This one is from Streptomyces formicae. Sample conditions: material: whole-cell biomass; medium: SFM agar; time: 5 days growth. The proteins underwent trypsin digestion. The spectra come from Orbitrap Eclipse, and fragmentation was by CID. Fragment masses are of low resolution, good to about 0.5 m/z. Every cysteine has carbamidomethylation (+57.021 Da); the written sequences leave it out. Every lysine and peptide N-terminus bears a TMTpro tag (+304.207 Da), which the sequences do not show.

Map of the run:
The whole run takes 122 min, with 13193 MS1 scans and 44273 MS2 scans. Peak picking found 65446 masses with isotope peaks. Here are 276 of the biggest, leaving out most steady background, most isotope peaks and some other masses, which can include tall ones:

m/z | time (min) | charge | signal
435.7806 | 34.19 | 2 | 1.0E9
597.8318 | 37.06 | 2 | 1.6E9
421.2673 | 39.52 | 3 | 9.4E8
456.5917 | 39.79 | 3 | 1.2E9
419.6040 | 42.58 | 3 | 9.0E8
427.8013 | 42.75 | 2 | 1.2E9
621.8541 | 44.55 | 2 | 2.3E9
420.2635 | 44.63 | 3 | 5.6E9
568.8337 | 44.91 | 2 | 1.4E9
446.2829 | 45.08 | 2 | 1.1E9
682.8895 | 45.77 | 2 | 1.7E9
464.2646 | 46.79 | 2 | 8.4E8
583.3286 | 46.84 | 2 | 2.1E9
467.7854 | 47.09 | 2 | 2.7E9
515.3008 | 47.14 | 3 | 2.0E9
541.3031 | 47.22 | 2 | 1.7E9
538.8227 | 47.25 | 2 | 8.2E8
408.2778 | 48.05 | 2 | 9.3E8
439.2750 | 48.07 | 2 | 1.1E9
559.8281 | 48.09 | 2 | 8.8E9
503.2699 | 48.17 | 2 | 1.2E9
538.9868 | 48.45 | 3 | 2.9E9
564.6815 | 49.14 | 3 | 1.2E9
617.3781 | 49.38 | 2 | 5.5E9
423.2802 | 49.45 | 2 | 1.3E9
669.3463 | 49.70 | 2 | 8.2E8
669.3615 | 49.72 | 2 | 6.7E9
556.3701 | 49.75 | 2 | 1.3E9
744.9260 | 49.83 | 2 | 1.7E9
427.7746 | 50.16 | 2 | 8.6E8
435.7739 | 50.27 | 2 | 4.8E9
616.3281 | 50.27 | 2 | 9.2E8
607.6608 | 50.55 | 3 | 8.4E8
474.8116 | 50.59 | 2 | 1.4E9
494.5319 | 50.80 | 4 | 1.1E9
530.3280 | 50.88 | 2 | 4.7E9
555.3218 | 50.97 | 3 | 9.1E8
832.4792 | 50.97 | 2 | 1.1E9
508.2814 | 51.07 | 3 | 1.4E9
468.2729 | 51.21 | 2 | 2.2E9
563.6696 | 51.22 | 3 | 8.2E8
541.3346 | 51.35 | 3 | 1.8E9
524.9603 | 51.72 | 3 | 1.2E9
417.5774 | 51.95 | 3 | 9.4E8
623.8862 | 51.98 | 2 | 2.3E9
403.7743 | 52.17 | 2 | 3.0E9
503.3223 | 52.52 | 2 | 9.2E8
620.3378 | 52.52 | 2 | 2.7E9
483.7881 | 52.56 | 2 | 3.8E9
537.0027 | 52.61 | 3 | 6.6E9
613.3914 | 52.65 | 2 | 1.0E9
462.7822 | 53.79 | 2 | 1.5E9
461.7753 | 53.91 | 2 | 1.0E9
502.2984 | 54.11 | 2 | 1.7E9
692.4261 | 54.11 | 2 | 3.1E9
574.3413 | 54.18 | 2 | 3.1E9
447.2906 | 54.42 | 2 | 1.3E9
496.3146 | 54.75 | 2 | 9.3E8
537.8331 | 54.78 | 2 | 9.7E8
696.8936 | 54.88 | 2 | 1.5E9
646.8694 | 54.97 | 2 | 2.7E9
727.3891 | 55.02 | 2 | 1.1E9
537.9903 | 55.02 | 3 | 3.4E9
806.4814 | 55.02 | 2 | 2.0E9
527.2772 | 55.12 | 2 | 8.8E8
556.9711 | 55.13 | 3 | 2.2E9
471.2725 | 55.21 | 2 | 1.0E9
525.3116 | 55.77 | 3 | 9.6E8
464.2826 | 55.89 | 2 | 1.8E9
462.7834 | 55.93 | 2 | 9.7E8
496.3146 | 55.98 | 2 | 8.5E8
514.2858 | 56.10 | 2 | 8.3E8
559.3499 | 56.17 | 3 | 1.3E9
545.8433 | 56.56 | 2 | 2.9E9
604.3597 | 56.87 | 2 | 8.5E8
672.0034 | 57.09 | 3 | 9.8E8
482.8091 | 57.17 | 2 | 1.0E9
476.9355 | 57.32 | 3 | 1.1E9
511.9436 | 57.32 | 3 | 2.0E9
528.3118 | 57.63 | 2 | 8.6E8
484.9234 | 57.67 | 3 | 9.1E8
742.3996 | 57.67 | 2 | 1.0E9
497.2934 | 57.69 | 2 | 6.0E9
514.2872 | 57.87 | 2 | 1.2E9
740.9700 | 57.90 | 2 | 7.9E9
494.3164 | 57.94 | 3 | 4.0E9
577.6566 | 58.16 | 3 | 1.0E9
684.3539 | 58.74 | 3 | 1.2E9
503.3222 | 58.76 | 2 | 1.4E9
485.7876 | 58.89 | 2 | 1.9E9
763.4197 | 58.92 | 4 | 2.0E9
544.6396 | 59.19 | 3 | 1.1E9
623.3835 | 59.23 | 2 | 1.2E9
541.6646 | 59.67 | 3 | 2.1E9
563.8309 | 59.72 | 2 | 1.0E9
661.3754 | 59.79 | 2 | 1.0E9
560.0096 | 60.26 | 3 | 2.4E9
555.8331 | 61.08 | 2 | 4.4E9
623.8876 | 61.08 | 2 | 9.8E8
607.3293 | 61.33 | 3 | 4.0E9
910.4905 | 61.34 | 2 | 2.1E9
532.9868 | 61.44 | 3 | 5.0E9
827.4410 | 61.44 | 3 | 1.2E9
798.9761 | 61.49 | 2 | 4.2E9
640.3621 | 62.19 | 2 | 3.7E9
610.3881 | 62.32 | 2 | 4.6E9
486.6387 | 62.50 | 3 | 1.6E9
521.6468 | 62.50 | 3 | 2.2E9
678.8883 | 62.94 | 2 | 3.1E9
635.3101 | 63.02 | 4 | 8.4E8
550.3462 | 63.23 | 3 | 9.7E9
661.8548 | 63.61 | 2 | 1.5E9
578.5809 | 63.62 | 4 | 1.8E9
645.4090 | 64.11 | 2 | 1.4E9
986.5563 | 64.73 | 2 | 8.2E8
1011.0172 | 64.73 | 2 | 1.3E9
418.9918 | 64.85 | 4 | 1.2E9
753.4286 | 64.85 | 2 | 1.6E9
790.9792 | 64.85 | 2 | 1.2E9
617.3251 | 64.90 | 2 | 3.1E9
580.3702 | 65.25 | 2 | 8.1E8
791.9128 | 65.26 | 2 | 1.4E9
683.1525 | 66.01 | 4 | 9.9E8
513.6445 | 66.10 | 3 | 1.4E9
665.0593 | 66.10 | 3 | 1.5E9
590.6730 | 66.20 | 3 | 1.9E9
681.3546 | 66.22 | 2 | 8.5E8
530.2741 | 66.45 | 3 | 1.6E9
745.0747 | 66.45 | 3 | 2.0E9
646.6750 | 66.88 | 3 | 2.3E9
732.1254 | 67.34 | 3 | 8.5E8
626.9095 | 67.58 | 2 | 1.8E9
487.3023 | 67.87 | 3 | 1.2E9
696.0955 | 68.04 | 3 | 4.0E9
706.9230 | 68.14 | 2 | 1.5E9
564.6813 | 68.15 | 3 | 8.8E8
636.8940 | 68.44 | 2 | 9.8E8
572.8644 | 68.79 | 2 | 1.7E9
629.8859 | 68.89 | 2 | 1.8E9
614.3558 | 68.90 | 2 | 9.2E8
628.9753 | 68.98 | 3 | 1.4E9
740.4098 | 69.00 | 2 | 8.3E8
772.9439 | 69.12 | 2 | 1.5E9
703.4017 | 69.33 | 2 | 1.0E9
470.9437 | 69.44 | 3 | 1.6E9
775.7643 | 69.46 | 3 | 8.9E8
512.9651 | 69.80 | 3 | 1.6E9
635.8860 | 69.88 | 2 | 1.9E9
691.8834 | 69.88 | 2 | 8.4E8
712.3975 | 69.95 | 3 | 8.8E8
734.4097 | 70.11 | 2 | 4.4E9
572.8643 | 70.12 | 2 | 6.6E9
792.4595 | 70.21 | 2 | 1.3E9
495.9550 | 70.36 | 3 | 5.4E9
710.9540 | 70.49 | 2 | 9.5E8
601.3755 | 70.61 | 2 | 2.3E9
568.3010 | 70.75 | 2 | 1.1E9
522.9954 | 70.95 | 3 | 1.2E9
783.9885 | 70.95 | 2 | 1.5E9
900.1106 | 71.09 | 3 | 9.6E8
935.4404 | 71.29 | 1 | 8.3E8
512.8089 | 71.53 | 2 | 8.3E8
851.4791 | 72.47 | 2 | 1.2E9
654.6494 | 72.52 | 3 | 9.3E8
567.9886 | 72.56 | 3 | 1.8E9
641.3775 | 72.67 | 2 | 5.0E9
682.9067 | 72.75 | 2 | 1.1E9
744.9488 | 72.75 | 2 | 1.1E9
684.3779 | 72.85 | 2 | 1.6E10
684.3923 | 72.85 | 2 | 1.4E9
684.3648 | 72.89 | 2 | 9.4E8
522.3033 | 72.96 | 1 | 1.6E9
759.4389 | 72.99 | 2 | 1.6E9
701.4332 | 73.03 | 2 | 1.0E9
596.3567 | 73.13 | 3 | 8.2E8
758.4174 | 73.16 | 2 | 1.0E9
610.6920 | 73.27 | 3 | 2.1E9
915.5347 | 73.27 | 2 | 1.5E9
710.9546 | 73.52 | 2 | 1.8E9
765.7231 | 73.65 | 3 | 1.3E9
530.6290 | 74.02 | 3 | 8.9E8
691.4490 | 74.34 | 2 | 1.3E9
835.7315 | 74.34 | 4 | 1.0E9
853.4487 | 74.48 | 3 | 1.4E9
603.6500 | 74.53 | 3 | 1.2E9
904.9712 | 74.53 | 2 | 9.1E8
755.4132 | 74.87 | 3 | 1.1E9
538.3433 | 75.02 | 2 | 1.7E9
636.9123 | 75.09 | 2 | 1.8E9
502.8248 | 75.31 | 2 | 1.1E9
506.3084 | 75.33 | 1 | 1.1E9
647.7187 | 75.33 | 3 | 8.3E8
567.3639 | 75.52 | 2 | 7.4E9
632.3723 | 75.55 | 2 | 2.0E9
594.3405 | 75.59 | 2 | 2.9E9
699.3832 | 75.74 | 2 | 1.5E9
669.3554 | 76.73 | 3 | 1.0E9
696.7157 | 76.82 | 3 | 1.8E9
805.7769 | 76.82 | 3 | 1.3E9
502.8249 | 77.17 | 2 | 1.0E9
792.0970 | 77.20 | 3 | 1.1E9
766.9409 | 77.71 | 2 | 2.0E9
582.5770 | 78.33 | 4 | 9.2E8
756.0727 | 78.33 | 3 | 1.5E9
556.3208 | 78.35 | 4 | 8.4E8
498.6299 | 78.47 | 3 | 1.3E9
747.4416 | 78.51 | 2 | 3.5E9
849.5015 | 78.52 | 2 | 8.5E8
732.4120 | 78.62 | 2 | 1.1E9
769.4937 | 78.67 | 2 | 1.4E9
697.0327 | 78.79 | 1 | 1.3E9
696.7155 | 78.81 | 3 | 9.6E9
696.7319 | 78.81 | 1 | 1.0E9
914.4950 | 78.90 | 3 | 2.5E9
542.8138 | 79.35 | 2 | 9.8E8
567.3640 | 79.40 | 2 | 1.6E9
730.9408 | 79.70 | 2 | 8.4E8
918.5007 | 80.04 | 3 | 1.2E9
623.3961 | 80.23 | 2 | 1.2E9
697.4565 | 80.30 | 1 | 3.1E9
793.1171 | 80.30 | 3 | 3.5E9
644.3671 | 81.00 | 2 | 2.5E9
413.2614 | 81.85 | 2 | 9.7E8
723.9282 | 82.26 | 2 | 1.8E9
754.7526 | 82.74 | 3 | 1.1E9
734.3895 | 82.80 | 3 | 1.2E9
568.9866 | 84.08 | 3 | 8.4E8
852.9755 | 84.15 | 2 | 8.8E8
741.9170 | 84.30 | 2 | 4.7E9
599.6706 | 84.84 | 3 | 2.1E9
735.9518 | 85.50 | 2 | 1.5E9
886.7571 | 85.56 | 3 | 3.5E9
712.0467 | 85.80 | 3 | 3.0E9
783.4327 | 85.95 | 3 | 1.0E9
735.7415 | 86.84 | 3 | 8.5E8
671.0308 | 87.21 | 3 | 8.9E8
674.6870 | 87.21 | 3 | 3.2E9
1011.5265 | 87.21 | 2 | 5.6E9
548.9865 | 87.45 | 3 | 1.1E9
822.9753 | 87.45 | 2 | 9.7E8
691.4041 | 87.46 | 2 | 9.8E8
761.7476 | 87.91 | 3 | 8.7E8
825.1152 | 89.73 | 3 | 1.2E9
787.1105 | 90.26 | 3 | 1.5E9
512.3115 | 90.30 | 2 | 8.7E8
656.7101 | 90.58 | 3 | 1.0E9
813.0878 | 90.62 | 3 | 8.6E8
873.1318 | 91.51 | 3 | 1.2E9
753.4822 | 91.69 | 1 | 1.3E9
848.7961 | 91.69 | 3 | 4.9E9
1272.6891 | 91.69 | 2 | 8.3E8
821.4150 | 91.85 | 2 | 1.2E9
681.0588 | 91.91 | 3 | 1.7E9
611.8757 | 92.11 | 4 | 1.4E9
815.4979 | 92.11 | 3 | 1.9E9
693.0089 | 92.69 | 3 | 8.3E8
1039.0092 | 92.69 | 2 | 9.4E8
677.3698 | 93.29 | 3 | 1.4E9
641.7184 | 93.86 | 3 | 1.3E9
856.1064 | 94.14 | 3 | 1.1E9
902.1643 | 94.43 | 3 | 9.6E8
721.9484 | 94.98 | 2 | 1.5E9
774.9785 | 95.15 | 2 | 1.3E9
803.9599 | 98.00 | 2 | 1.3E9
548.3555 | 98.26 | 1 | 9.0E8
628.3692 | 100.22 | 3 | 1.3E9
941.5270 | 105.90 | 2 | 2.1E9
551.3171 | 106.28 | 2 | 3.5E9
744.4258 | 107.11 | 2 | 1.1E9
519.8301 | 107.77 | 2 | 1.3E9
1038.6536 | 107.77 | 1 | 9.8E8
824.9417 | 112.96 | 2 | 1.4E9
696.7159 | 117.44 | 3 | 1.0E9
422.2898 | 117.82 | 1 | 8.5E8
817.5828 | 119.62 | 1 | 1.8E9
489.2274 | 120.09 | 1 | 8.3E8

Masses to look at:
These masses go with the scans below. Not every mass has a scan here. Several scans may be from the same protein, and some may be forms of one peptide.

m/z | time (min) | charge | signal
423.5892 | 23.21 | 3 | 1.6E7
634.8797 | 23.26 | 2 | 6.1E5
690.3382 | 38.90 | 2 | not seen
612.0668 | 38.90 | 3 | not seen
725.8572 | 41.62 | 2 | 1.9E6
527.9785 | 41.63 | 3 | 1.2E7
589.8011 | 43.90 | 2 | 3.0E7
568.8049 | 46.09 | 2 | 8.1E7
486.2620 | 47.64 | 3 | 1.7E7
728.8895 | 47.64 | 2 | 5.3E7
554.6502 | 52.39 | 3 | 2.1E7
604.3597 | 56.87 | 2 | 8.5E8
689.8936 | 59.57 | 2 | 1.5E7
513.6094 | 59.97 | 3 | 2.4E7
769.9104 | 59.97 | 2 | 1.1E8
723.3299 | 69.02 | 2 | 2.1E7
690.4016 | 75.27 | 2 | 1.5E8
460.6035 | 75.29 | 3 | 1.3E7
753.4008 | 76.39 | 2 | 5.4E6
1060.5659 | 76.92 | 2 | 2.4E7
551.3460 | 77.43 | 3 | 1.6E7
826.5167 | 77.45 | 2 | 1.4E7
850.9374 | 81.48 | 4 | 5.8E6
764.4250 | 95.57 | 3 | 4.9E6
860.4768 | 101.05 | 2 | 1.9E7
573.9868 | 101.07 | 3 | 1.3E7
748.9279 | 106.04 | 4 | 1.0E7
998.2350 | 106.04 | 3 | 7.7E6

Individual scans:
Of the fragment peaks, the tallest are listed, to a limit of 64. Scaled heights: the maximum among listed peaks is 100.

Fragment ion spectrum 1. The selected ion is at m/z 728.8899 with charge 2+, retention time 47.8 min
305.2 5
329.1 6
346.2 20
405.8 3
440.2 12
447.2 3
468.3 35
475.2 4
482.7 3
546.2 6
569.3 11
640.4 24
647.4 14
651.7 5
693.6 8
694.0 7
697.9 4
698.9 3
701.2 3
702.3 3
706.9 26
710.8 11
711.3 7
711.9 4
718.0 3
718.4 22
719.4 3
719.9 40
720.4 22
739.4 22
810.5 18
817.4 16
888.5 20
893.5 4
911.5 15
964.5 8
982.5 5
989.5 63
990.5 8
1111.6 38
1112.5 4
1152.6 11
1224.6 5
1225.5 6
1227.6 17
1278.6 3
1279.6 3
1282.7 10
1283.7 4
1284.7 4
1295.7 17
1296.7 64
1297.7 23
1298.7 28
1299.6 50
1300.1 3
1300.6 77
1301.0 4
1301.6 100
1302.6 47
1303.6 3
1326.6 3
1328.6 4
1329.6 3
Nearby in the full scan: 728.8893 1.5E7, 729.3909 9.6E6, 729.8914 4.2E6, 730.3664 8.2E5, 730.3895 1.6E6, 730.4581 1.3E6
Peak identities:
346.2: y3 +NGR
475.2: y4 +E
546.2: y5 +A
647.4: y6 +T
718.4: y7 +A
817.4: y8 +V
888.5: y9 +A
989.5: y10 +T
468.3: b1 +Y
569.3: b2 +T
640.4: b3 +A
739.4: b4 +V
810.5: b5 +A
911.5: b6 +T
982.5: b7 +A
1111.6: b8 +E
1225.5: b9 +N
1282.7: b10 +G
329.1: y3-NH3
893.5: b6-H2O
964.5: b7-H2O
440.2: a1
719.9: precursor-H2O(2+)
719.4: y7 isotope
990.5: y10 isotope
1112.5: b8 isotope
1283.7: b10 isotope
Putative peptide: YTAVATAENGR (very strong, 99%)

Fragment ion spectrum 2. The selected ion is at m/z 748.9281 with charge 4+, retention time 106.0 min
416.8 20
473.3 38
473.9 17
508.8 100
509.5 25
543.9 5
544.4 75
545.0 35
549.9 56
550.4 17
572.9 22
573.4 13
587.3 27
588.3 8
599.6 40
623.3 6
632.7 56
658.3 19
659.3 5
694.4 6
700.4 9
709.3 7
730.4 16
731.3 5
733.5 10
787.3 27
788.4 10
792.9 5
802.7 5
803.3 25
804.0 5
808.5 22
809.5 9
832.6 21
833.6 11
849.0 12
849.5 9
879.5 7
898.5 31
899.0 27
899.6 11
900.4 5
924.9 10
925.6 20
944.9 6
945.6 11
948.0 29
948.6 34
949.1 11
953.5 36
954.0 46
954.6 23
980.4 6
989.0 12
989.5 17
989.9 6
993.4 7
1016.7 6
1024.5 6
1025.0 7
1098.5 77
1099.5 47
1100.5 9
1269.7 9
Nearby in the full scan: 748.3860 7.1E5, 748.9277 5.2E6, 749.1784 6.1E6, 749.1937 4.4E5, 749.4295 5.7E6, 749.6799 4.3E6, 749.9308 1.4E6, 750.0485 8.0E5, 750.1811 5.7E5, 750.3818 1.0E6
Peak identities:
587.3: y5
658.3: y6 +A
787.3: y7 +E
1098.5: y10 +PTL
549.9: y10(2+)
599.6: y11(2+) +V
803.3: y15(2+)
924.9: y17(2+) +QD
954.0: y18(2+) +G
989.5: y19(2+) +A
1024.5: y20(2+) +A
733.5: b4
832.6: b5 +V
945.6: b6 +L
1016.7: b7 +A
849.0: b14(2+)
898.5: b15(2+) +V
948.6: b16(2+) +V
588.3: y5 isotope
659.3: y6 isotope
788.4: y7 isotope
833.6: b5 isotope
1099.5: y10 isotope
Putative peptide: LTTLVLAAGQDPVLVVPTLEAPDAER (very strong, 99%)

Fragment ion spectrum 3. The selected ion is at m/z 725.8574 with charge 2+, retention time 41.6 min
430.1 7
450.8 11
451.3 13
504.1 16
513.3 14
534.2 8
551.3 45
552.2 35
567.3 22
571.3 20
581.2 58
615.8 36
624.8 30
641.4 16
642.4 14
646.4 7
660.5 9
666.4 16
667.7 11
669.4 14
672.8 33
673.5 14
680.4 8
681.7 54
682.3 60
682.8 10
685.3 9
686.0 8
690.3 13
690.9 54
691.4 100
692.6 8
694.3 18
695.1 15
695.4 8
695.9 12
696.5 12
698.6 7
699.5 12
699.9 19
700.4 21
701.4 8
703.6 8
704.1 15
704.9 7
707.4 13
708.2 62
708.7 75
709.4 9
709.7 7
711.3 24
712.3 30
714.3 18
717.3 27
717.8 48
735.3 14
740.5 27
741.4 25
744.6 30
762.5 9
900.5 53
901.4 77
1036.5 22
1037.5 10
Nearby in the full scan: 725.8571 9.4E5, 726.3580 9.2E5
Peak identities:
551.3: y5
711.3: y6 +C
513.3: b2 +AH
641.4: b3 +Q
740.5: b4 +V
900.5: b5 +C
534.2: y5-NH3
Putative peptide: AHQVCPYSNA (very strong, 99%)

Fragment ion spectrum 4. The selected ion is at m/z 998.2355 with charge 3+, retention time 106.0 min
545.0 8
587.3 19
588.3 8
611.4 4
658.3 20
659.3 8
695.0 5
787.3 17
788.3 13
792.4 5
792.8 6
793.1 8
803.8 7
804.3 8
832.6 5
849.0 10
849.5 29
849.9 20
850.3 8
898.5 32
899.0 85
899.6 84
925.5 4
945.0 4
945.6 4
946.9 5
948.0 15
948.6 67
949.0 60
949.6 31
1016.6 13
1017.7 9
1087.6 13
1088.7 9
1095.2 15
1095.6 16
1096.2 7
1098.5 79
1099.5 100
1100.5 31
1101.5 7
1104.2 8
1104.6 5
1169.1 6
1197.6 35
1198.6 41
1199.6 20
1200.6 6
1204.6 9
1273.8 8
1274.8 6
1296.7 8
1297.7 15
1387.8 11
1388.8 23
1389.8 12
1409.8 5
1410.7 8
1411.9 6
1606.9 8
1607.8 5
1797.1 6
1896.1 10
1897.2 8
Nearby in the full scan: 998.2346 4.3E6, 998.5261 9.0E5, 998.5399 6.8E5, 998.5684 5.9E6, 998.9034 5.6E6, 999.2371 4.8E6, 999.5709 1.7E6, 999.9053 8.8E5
The same neutral mass as scan 2, in a different charge state and at about the same time. The peaks in common include scan 2's b5, b6, b7, b14(2+), y5, y6, y7 and y10.
Peak identities:
587.3: y5
658.3: y6 +A
787.3: y7 +E
1098.5: y10 +PTL
1197.6: y11 +V
1296.7: y12 +V
1409.8: y13 +L
832.6: b5
945.6: b6 +L
1016.6: b7 +A
1087.6: b8 +A
1387.8: b11 +GQD
792.4: b13(2+) +PV
849.5: b14(2+) +L
899.0: b15(2+) +V
948.0: b16(2+) +V
1104.2: b19(2+) +PTL
1095.2: b19-H2O(2+) or b19-NH3(2+)
588.3: y5 isotope
659.3: y6 isotope
1017.7: b7 isotope
1088.7: b8 isotope
Putative peptide: LTTLVLAAGQDPVLVVPTLEAPDAER (strong, 90%)

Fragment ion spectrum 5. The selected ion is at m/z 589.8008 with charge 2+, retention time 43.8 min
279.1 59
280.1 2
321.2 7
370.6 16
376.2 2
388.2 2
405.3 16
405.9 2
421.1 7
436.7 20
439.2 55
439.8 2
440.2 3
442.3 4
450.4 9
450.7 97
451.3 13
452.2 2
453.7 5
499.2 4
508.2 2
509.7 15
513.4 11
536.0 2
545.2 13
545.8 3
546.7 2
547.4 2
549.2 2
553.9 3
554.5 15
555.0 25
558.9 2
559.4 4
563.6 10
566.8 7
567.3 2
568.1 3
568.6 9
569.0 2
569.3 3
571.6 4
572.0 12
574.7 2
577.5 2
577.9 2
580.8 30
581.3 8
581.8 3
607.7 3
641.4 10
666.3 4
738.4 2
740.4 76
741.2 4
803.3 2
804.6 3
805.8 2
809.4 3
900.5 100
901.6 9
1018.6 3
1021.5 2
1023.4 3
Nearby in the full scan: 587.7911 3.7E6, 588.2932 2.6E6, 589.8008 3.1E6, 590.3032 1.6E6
Against scan 3, this peptide measures about 272.11 Da lighter. The peaks in common include scan 3's b2, b3, b4 and b5. Shifted by that mass: that scan's y5 to 279.1 (y2 here), y6 to 439.2 (y3 here).
Peak identities:
279.1: y2 +PY
439.2: y3 +C
666.3: y5 +QV
803.3: y6 +H
376.2: b1 +A
513.4: b2 +H
641.4: b3 +Q
740.4: b4 +V
370.6: b4(2+)
900.5: b5 +C
450.7: b5(2+)
421.1: y3-H2O
580.8: precursor-H2O(2+)
901.6: b5 isotope
Putative peptide: AHQVCPY (very strong, 98%)

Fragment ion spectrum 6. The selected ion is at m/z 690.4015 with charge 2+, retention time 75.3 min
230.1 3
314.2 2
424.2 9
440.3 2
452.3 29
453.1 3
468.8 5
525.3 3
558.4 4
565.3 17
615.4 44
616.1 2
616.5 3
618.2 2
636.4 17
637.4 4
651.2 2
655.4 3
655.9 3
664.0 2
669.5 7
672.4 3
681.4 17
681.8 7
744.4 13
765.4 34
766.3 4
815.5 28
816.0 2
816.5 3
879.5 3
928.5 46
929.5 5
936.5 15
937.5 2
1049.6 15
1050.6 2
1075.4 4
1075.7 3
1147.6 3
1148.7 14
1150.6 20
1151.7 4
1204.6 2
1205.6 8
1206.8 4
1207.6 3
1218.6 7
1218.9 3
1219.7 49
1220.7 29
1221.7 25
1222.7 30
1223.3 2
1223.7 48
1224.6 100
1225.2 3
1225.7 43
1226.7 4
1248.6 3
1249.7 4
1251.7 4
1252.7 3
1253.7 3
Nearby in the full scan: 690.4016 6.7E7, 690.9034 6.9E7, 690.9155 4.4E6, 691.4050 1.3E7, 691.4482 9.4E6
Peak identities:
558.4: y6
615.4: y7 +G
744.4: y8 +E
815.5: y9 +A
928.5: y10 +L
452.3: b1 +F
565.3: b2 +L
636.4: b3 +A
765.4: b4 +E
879.5: b6 +GG
936.5: b7 +G
1049.6: b8 +L
1148.7: b9 +V
1205.6: b10 +G
314.2: y3-NH3
424.2: a1
681.4: precursor-H2O(2+)
453.1: b1 isotope
637.4: b3 isotope
766.3: b4 isotope
929.5: y10 isotope
937.5: b7 isotope
1050.6: b8 isotope
1206.8: b10 isotope
Putative peptide: FLAEGGGLVGR (very strong, 99%)

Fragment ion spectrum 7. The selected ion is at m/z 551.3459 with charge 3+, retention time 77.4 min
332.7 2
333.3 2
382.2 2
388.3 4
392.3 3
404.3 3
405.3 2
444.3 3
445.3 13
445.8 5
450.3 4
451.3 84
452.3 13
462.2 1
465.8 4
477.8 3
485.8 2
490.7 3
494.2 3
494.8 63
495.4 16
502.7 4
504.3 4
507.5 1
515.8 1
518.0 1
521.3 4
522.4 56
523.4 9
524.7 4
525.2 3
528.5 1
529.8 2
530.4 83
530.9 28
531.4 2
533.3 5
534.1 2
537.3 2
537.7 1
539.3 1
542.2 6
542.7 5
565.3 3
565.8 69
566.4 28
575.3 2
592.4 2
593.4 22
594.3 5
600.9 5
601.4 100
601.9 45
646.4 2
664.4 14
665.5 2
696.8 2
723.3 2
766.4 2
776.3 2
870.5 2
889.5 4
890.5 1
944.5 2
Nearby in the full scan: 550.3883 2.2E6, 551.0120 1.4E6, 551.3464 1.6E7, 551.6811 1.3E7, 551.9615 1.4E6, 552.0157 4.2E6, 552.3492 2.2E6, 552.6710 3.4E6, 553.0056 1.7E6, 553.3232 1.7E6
Peak identities:
451.3: y1 +K
522.4: y2 +A
593.4: y3 +A
664.4: y4 +A
332.7: y4(2+)
889.5: b6
445.3: b6(2+)
494.8: b7(2+) +V
530.4: b8(2+) +A
565.8: b9(2+) +A
601.4: b10(2+) +A
504.3: y2-H2O
575.3: y3-H2O
521.3: b8-H2O(2+)
452.3: y1 isotope
523.4: y2 isotope
594.3: y3 isotope
665.5: y4 isotope
890.5: b6 isotope
Putative peptide: LATADLVAAAK (very strong, 99%)

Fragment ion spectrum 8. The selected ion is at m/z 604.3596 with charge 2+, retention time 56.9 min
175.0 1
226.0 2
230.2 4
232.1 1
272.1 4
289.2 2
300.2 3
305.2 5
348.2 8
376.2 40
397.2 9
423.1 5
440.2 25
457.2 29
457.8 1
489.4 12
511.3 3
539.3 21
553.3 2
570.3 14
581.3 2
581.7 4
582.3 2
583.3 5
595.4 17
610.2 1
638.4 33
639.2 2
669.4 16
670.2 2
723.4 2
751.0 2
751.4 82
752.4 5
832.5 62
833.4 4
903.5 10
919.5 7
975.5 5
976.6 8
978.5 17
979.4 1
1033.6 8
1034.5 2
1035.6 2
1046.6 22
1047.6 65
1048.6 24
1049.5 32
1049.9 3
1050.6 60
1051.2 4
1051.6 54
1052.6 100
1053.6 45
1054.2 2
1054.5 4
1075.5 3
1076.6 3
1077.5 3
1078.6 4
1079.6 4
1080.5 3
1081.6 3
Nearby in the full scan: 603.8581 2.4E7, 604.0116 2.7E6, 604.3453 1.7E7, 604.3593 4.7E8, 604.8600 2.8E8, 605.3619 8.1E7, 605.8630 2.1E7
Peak identities:
175.0: y1 +R
232.1: y2 +G
289.2: y3 +G
457.2: y5 +PA
570.3: y6 +I
669.4: y7 +V
832.5: y8 +Y
376.2: b1 +A
539.3: b2 +Y
638.4: b3 +V
751.4: b4 +I
919.5: b6 +PA
976.6: b7 +G
1033.6: b8 +G
272.1: y3-NH3
440.2: y5-NH3
348.2: a1
511.3: a2
723.4: a4
595.4: precursor-H2O(2+)
752.4: b4 isotope
833.4: y8 isotope
1034.5: b8 isotope
Putative peptide: AYVIPAGGR (very strong, 99%)

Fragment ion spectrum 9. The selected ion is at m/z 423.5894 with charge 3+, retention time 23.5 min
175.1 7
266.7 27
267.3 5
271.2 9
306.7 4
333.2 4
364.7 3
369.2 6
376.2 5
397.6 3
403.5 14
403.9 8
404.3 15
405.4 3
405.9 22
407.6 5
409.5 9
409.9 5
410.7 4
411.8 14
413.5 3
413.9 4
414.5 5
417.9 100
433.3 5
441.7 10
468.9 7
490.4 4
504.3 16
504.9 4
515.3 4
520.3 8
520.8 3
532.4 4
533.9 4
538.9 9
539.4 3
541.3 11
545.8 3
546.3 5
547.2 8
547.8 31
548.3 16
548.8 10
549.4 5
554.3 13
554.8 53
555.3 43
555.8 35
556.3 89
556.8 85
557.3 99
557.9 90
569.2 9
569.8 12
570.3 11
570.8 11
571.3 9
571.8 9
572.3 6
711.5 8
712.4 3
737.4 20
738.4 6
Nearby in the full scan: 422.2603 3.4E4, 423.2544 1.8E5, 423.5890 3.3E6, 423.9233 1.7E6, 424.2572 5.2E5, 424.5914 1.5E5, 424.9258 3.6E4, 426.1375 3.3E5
Peak identities:
175.1: y1 +R
333.2: y3 +AS
404.3: y4 +A
541.3: y5 +H
271.2: y5(2+)
737.4: y7 +PV
369.2: y7(2+)
376.2: b1 +A
532.4: b2 +R
266.7: b2(2+)
433.3: b5(2+) +PVH
468.9: b6(2+) +A
547.8: b8(2+) +AS
515.3: b2-NH3
538.9: b8-H2O(2+)
504.3: b7(2+) or a2
417.9: precursor-H2O(3+)
405.4: y4 isotope
738.4: y7 isotope
Putative peptide: ARPVHAASR (very strong, 99%)

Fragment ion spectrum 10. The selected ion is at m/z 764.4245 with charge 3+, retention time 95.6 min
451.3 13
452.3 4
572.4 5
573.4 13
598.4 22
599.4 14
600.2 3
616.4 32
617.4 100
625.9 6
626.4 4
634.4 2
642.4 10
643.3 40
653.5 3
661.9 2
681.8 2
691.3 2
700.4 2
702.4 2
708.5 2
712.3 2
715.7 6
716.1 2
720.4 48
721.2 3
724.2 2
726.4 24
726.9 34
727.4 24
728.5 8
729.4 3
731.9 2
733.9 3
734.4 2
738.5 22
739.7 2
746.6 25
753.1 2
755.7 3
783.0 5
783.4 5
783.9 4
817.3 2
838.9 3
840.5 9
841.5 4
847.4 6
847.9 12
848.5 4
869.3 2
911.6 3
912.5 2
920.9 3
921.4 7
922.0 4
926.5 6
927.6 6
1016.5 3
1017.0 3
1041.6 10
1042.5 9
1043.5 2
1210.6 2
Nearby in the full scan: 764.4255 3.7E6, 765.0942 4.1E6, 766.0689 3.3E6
Peak identities:
451.3: y1 +K
598.4: y2 +F
727.4: y3 +E
840.5: y4 +L
911.6: y5 +A
625.9: y9(2+)
700.4: b3 +TM(ox)F
926.5: b5 +LL
1041.6: b6 +D
726.4: b11(2+)
783.0: b12(2+) +L
847.9: b13(2+) +E
452.3: y1 isotope
728.5: y3 isotope
841.5: y4 isotope
912.5: y5 isotope
Putative peptide: TM(ox)FLLDPAGNALEFK (very strong, 99%)

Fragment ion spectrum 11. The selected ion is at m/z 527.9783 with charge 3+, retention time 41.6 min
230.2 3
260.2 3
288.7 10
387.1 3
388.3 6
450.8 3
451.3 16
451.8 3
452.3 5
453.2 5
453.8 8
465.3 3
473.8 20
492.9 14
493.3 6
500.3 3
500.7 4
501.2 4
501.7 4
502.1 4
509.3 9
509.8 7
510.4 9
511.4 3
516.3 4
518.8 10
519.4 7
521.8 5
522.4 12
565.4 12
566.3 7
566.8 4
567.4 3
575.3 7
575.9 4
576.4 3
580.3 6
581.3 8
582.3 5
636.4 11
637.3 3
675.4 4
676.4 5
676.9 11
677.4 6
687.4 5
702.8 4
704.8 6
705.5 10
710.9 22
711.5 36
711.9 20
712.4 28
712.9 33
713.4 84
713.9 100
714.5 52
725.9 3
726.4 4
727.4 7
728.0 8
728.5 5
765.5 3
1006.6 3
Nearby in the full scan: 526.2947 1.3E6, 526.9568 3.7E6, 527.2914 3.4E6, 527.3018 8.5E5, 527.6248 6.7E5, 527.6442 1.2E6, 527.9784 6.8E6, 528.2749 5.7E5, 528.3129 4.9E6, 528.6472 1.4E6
Peak identities:
451.3: y1 +K
565.4: y2 +N
636.4: y3 +A
765.5: y4 +E
1006.6: y6 +QI
288.7: b2(2+) +RD
473.8: b5(2+) +QIE
509.3: b6(2+) +A
687.4: b3-NH3
676.4: a3
522.4: precursor-H2O(3+)
637.3: y3 isotope
Putative peptide: RDQIEANK (moderate, 80%); alternatively something unlisted (very weak, 20%)

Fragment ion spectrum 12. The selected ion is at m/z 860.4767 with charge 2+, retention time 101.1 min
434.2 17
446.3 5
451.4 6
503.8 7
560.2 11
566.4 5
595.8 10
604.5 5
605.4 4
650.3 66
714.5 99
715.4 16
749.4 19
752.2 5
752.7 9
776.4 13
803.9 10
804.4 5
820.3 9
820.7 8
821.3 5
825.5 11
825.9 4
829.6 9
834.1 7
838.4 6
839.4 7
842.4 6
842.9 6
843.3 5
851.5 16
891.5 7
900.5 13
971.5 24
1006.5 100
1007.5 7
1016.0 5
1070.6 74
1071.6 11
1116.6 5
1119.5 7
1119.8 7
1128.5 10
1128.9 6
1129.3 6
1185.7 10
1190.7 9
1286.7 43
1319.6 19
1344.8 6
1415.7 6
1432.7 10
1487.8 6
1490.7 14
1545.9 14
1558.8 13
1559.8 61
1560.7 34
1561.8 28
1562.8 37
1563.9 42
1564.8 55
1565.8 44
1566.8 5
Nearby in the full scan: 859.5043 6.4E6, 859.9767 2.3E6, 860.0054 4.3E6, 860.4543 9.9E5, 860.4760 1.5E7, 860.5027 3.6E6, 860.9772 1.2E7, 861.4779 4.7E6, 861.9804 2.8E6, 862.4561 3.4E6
Peak identities:
714.5: y6
829.6: y7 +D
900.5: y8 +A
971.5: y9 +A
1070.6: y10 +V
1185.7: y11 +D
1286.7: y12 +T
434.2: b1 +E
650.3: b3 +TD
749.4: b4 +V
820.3: b5 +A
891.5: b6 +A
1006.5: b7 +D
1119.5: b8 +L
1190.7: b9 +A
1319.6: b10 +E
1432.7: b11 +L
1545.9: b12 +L
1415.7: b11-NH3
851.5: precursor-H2O(2+)
715.4: y6 isotope
1007.5: b7 isotope
1071.6: y10 isotope
Putative peptide: ETDVAADLAELLR (very strong, 99%)

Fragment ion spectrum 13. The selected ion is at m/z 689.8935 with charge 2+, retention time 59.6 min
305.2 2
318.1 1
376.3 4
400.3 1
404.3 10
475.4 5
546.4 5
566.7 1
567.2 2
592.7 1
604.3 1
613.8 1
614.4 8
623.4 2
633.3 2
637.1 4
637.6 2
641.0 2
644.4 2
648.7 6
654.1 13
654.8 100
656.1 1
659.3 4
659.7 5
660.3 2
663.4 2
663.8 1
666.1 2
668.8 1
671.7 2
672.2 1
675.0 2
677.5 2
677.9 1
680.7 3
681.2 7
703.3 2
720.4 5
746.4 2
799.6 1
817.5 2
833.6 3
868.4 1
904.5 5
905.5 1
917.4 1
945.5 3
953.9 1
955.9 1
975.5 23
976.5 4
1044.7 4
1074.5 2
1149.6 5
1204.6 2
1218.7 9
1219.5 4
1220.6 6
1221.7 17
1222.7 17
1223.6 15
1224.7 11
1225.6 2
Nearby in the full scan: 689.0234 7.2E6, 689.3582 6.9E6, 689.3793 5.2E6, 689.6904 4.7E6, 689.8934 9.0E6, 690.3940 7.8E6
Peak identities:
720.4: y6
833.6: y7 +I
904.5: y8 +A
975.5: y9 +A
404.3: b1 +V
475.4: b2 +A
546.4: b3 +A
659.7: b4 +I
945.5: b7 +SAQ
1044.7: b8 +V
376.3: a1
905.5: y8 isotope
976.5: y9 isotope
Putative peptide: VAAISAQVCR (very strong, 99%)

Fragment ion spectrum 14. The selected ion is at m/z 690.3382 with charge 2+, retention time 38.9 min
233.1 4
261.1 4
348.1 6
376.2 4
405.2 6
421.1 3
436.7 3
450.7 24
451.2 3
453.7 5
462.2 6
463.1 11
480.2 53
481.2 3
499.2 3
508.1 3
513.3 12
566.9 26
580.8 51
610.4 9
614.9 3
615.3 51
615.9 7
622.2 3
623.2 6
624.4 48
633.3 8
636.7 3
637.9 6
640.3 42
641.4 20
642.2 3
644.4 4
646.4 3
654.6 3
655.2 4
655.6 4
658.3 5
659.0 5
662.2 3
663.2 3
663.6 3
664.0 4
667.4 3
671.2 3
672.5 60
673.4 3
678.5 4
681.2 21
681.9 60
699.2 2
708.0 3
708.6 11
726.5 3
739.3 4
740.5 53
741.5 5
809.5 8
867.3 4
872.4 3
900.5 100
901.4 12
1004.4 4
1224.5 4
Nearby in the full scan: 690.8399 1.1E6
Against scan 3, this peptide measures about 71.04 Da lighter. Shared peaks include scan 3's b2, b3, b4 and b5. Moved by the same mass: scan 3's y5 to 480.2 (y4 here), y6 to 640.3 (y5 here).
Peak identities:
480.2: y4
640.3: y5 +C
739.3: y6 +V
867.3: y7 +Q
1004.4: y8 +H
376.2: b1 +A
513.3: b2 +H
641.4: b3 +Q
740.5: b4 +V
900.5: b5 +C
450.7: b5(2+)
580.8: b7(2+) +PY
462.2: y4-H2O
463.1: y4-NH3
622.2: y5-H2O
623.2: y5-NH3
624.4: b3-NH3 or b8(2+)
681.2: precursor-H2O(2+)
481.2: y4 isotope
741.5: b4 isotope
901.4: b5 isotope
Putative peptide: AHQVCPYSN (very strong, 99%)

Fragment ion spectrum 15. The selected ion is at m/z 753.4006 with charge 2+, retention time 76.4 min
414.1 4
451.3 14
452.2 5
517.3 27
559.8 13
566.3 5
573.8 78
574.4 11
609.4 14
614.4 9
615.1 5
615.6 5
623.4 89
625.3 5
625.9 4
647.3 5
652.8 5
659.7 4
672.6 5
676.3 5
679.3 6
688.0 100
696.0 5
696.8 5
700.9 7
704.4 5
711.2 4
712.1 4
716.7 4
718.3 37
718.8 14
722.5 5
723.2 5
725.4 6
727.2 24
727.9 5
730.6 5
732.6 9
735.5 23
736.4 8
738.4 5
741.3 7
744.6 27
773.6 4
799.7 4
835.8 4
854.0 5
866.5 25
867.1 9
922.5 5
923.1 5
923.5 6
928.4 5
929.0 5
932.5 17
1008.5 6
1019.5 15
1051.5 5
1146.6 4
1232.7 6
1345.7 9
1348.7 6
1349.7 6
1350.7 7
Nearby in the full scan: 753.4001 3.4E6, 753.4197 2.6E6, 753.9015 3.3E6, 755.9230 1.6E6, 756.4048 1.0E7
Peak identities: none
Putative peptide: unidentified

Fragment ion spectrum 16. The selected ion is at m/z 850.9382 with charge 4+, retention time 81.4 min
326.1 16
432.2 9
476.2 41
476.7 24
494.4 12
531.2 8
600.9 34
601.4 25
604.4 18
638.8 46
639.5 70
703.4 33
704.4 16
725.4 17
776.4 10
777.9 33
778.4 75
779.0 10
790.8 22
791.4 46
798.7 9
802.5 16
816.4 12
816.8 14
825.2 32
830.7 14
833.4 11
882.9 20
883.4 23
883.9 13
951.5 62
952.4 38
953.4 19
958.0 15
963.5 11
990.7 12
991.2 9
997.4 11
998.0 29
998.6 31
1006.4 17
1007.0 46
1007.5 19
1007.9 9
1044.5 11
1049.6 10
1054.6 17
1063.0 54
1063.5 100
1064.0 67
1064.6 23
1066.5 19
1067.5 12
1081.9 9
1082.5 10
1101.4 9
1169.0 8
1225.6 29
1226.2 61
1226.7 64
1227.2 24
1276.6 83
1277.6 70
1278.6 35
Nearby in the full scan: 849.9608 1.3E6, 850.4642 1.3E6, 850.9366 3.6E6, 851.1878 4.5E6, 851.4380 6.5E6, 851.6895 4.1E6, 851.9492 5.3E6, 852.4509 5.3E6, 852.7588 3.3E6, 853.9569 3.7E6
Peak identities:
432.2: y3 +CPR
531.2: y4 +V
725.4: y6 +GH
951.5: y8 +PE
476.2: y8(2+)
1066.5: y9 +D
1276.6: y11 +PL
638.8: y11(2+)
1101.4: y19(2+)
604.4: b3 +ALD
703.4: b4 +V
802.5: b5 +V
1044.5: b8 +NAG
600.9: b9(2+) +R
778.4: b12(2+) +PPC
883.4: b14(2+) +PL
963.5: b15(2+) +C
1007.0: b16(2+) +S
1063.5: b17(2+) +L
1225.6: b20(2+) +PLD
990.7: b25(3+)
704.4: b4 isotope
952.4: y8 isotope
1067.5: y9 isotope
1277.6: y11 isotope
Putative peptide: ALDVVNAGRPPCPLCSLPLDPEGHVCPR (very strong, 99%)

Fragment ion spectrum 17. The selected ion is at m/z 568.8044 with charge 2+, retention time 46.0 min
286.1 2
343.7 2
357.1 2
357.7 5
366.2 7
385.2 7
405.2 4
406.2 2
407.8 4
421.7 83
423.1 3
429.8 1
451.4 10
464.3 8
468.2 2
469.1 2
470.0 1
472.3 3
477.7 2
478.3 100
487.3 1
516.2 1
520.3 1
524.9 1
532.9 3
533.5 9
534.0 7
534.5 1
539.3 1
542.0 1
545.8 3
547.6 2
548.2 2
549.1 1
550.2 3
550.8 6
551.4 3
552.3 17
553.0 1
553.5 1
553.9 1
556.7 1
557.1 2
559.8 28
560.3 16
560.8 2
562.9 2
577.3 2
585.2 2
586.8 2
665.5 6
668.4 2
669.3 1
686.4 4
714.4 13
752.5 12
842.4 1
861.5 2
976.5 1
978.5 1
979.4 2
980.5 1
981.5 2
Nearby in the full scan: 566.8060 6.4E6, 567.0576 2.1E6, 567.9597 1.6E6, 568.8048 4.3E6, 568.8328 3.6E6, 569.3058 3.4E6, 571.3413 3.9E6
Peak identities:
423.1: y3 +QLY
577.3: b4
714.4: b5 +H
421.7: b6(2+) +Q
478.3: b7(2+) +L
405.2: y3-H2O
686.4: a5
559.8: precursor-H2O(2+)
Putative peptide: SAGGHQLY (strong, 95%)

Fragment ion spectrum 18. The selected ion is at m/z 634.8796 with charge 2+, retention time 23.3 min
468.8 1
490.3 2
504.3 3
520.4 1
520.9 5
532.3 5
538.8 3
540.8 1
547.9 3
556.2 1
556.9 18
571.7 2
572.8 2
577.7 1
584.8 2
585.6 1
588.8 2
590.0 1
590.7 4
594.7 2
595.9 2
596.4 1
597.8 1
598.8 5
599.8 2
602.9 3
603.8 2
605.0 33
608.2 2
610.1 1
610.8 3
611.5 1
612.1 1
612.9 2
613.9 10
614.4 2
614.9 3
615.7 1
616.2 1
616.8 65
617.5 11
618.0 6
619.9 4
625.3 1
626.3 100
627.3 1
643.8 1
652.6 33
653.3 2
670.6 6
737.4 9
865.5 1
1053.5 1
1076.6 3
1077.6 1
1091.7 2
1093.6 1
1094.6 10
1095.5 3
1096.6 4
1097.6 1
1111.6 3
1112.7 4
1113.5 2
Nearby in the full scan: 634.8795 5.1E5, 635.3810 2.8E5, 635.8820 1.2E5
Peak identities:
737.4: y7
532.3: b2 +AR
1094.6: b8
1076.6: b8-H2O
504.3: a2
626.3: precursor-H2O(2+)
1095.5: b8 isotope
Putative peptide: ARPVHAASR (strong, 95%)

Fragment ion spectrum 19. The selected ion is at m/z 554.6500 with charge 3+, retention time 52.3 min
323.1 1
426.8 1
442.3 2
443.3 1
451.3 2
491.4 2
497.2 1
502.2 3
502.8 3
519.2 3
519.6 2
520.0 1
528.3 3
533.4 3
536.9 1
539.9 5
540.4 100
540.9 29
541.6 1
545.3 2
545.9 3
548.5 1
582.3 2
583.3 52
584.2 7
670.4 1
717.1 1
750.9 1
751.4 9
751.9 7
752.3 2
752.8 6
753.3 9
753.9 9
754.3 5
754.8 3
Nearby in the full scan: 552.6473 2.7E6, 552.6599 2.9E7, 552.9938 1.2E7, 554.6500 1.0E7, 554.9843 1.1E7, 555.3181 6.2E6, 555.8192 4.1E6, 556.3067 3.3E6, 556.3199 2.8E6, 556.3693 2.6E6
Peak identities:
540.4: y6(2+)
583.3: b2 +YD
584.2: b2 isotope
Putative peptide: YDLREETK (very weak, 30%); alternatively something unlisted (moderate, 70%)

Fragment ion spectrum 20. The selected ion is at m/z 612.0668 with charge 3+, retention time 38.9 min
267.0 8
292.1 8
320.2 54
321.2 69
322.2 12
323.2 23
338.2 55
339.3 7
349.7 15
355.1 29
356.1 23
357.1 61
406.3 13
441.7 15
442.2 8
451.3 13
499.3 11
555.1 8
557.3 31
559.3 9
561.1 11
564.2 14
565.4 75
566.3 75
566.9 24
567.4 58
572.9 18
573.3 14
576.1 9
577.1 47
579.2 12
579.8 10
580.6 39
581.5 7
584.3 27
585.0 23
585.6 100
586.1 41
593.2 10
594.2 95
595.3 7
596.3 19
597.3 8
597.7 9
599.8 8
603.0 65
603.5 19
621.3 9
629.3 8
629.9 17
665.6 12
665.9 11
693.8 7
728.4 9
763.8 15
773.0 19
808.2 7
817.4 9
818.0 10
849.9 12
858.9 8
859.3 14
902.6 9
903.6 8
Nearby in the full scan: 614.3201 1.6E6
Peak identities: none
Putative peptide: unidentified

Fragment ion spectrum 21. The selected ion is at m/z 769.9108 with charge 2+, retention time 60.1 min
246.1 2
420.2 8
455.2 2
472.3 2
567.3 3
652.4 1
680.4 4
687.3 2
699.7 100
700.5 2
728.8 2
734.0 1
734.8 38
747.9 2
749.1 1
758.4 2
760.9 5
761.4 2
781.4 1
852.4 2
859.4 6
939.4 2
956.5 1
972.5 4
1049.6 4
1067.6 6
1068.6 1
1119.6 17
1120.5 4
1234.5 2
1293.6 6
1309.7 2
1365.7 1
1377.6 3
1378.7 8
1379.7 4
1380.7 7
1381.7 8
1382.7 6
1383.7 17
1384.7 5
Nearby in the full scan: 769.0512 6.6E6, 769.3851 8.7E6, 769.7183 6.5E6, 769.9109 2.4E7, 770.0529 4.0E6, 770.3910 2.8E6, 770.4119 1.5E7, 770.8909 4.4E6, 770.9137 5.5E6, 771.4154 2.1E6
Peak identities:
246.1: y2 +AR
472.3: y4 +PE
859.4: y8
972.5: y9 +I
1119.6: y10 +F
420.2: b1 +D
567.3: b2 +F
680.4: b3 +I
781.4: b4 +T
852.4: b5 +A
939.4: b6 +S
1067.6: b7 +Q
1293.6: b9 +PE
455.2: y4-NH3
1049.6: b7-H2O
652.4: a3
760.9: precursor-H2O(2+)
1068.6: b7 isotope
1120.5: y10 isotope
Putative peptide: DFITASQPEAR (very strong, 99%)

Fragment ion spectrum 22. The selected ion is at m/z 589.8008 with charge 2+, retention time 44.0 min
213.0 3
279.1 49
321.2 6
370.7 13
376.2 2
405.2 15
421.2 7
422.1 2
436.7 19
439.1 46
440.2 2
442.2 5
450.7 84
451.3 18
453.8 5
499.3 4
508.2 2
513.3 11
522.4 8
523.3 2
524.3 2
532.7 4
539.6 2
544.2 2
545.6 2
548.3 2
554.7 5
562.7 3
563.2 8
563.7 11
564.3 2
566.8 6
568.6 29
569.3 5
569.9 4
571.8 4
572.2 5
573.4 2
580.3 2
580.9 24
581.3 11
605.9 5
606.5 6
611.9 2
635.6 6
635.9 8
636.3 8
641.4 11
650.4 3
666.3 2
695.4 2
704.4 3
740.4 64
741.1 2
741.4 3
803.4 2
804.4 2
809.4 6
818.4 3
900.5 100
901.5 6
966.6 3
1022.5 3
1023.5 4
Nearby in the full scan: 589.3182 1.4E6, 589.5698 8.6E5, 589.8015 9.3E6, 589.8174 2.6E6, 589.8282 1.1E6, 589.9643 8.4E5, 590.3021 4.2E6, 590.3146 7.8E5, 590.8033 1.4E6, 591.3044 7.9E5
Same precursor as scan 5 and at about the same time. The peaks in common include that scan's b4, b4(2+), b5, b5(2+), y2, y3, y5 and y6.
Peak identities:
279.1: y2 +PY
439.1: y3 +C
666.3: y5 +QV
803.4: y6 +H
376.2: b1 +A
513.3: b2 +H
641.4: b3 +Q
740.4: b4 +V
370.7: b4(2+)
900.5: b5 +C
450.7: b5(2+)
421.2: y3-H2O
580.9: precursor-H2O(2+)
440.2: y3 isotope
901.5: b5 isotope
Putative peptide: AHQVCPY (very strong, 99%)

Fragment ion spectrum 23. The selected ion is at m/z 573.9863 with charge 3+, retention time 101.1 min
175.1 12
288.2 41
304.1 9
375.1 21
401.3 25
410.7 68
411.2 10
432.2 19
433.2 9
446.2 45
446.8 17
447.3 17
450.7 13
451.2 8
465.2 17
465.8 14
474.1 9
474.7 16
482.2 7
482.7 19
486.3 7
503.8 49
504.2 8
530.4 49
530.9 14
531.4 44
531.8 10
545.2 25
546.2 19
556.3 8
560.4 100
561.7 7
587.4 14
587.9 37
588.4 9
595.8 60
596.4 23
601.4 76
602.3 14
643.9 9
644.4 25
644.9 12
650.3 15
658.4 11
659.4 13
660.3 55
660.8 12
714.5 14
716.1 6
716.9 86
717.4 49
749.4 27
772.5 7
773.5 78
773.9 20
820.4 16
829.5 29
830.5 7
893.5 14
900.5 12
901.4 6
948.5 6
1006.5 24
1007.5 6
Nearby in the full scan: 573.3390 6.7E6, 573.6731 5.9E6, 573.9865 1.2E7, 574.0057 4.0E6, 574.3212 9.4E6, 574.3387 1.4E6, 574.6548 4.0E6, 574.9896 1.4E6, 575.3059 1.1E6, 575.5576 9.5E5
The same neutral mass as scan 12, at another charge and at about the same time. Recurring here: that scan's b3, b4, b5, b7, y6, y7 and y8.
Peak identities:
175.1: y1 +R
288.2: y2 +L
401.3: y3 +L
530.4: y4 +E
601.4: y5 +A
714.5: y6 +L
829.5: y7 +D
900.5: y8 +A
450.7: y8(2+)
486.3: y9(2+) +A
643.9: y12(2+) +TDV
650.3: b3 +ETD
749.4: b4 +V
820.4: b5 +A
446.2: b6(2+) +A
1006.5: b7 +D
503.8: b7(2+)
560.4: b8(2+) +L
595.8: b9(2+) +A
660.3: b10(2+) +E
716.9: b11(2+) +L
773.5: b12(2+) +L
602.3: y5 isotope
830.5: y7 isotope
901.4: y8 isotope
1007.5: b7 isotope
Putative peptide: ETDVAADLAELLR (very strong, 99%)

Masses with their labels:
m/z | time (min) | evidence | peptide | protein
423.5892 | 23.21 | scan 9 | ARPVHAASR | Peptidase M14 domain-containing protein (A0A291Q6T9)
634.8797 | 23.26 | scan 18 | ARPVHAASR | Peptidase M14 domain-containing protein (A0A291Q6T9)
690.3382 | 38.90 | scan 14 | AHQVCPYSN | Organic hydroperoxide resistance protein (A0A291Q7C5)
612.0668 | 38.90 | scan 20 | unlabelled | -
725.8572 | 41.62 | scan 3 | AHQVCPYSNA | Organic hydroperoxide resistance protein (A0A291Q7C5)
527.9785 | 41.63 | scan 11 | RDQIEANK (uncertain) | chorismate mutase (A0A291QMI0), if the peptide is right
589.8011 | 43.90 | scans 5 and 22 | AHQVCPY | Organic hydroperoxide resistance protein (A0A291Q7C5)
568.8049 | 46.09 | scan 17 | SAGGHQLY | Peptidase M14 domain-containing protein (A0A291Q6T9)
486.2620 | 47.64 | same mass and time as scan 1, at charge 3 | YTAVATAENGR | Organic hydroperoxide resistance protein (A0A291Q7C5)
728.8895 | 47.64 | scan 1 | YTAVATAENGR | Organic hydroperoxide resistance protein (A0A291Q7C5)
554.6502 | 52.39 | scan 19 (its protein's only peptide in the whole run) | YDLREETK (only a guess) | Cytochrome oxidase biogenesis protein Sco1/SenC/PrrC, putative copper metallochaperone (A0A291QBB5), if the peptide is right (rests on one peptide)
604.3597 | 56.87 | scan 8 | AYVIPAGGR | Peptidase M14 domain-containing protein (A0A291Q6T9)
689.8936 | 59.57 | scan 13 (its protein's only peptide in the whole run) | VAAISAQVCR | non-specific serine/threonine protein kinase (A0A291QNH2) (rests on one peptide)
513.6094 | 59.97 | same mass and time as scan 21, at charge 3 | DFITASQPEAR | Peptidase M14 domain-containing protein (A0A291Q6T9)
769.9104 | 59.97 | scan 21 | DFITASQPEAR | Peptidase M14 domain-containing protein (A0A291Q6T9)
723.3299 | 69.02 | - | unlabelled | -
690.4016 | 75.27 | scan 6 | FLAEGGGLVGR | Peptidase M14 domain-containing protein (A0A291Q6T9)
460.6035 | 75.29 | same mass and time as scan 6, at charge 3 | FLAEGGGLVGR | Peptidase M14 domain-containing protein (A0A291Q6T9)
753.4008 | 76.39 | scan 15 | unlabelled | -
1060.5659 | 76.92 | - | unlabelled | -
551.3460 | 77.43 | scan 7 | LATADLVAAAK | chorismate mutase (A0A291QMI0)
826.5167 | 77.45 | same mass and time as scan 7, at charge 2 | LATADLVAAAK | chorismate mutase (A0A291QMI0)
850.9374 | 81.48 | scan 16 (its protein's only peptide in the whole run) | ALDVVNAGRPPCPLCSLPLDPEGHVCPR | DUF3090 domain-containing protein (A0ABY3WTM1) (rests on one peptide)
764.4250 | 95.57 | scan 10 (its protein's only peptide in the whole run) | TM(ox)FLLDPAGNALEFK | Putative dioxygenase (A0A291Q2L2) (rests on one peptide)
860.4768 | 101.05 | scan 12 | ETDVAADLAELLR | Putative dipeptidase (A0A291QHY0)
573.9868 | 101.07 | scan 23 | ETDVAADLAELLR | Putative dipeptidase (A0A291QHY0)
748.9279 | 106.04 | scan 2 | LTTLVLAAGQDPVLVVPTLEAPDAER | Putative dipeptidase (A0A291QHY0)
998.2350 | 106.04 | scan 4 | LTTLVLAAGQDPVLVVPTLEAPDAER | Putative dipeptidase (A0A291QHY0)

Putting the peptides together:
- Scans 1, 3, 5, 14 and 22: 4 peptides of Organic hydroperoxide resistance protein (KY5_2484c, A0A291Q7C5). These scans cover residues 10-20 and 121-130 of its 142 residues.
- Scans 2, 4, 12 and 23: 2 peptides of Putative dipeptidase (KY5_6303, A0A291QHY0). These scans cover residues 63-88 and 189-201 of its 382 residues.
- Scans 6, 8, 9, 17, 18 and 21: 5 peptides of Peptidase M14 domain-containing protein (KY5_2482, A0A291Q6T9). These scans cover residues 136-143, 255-265, 463-471, 570-578 and 717-727 of its 862 residues.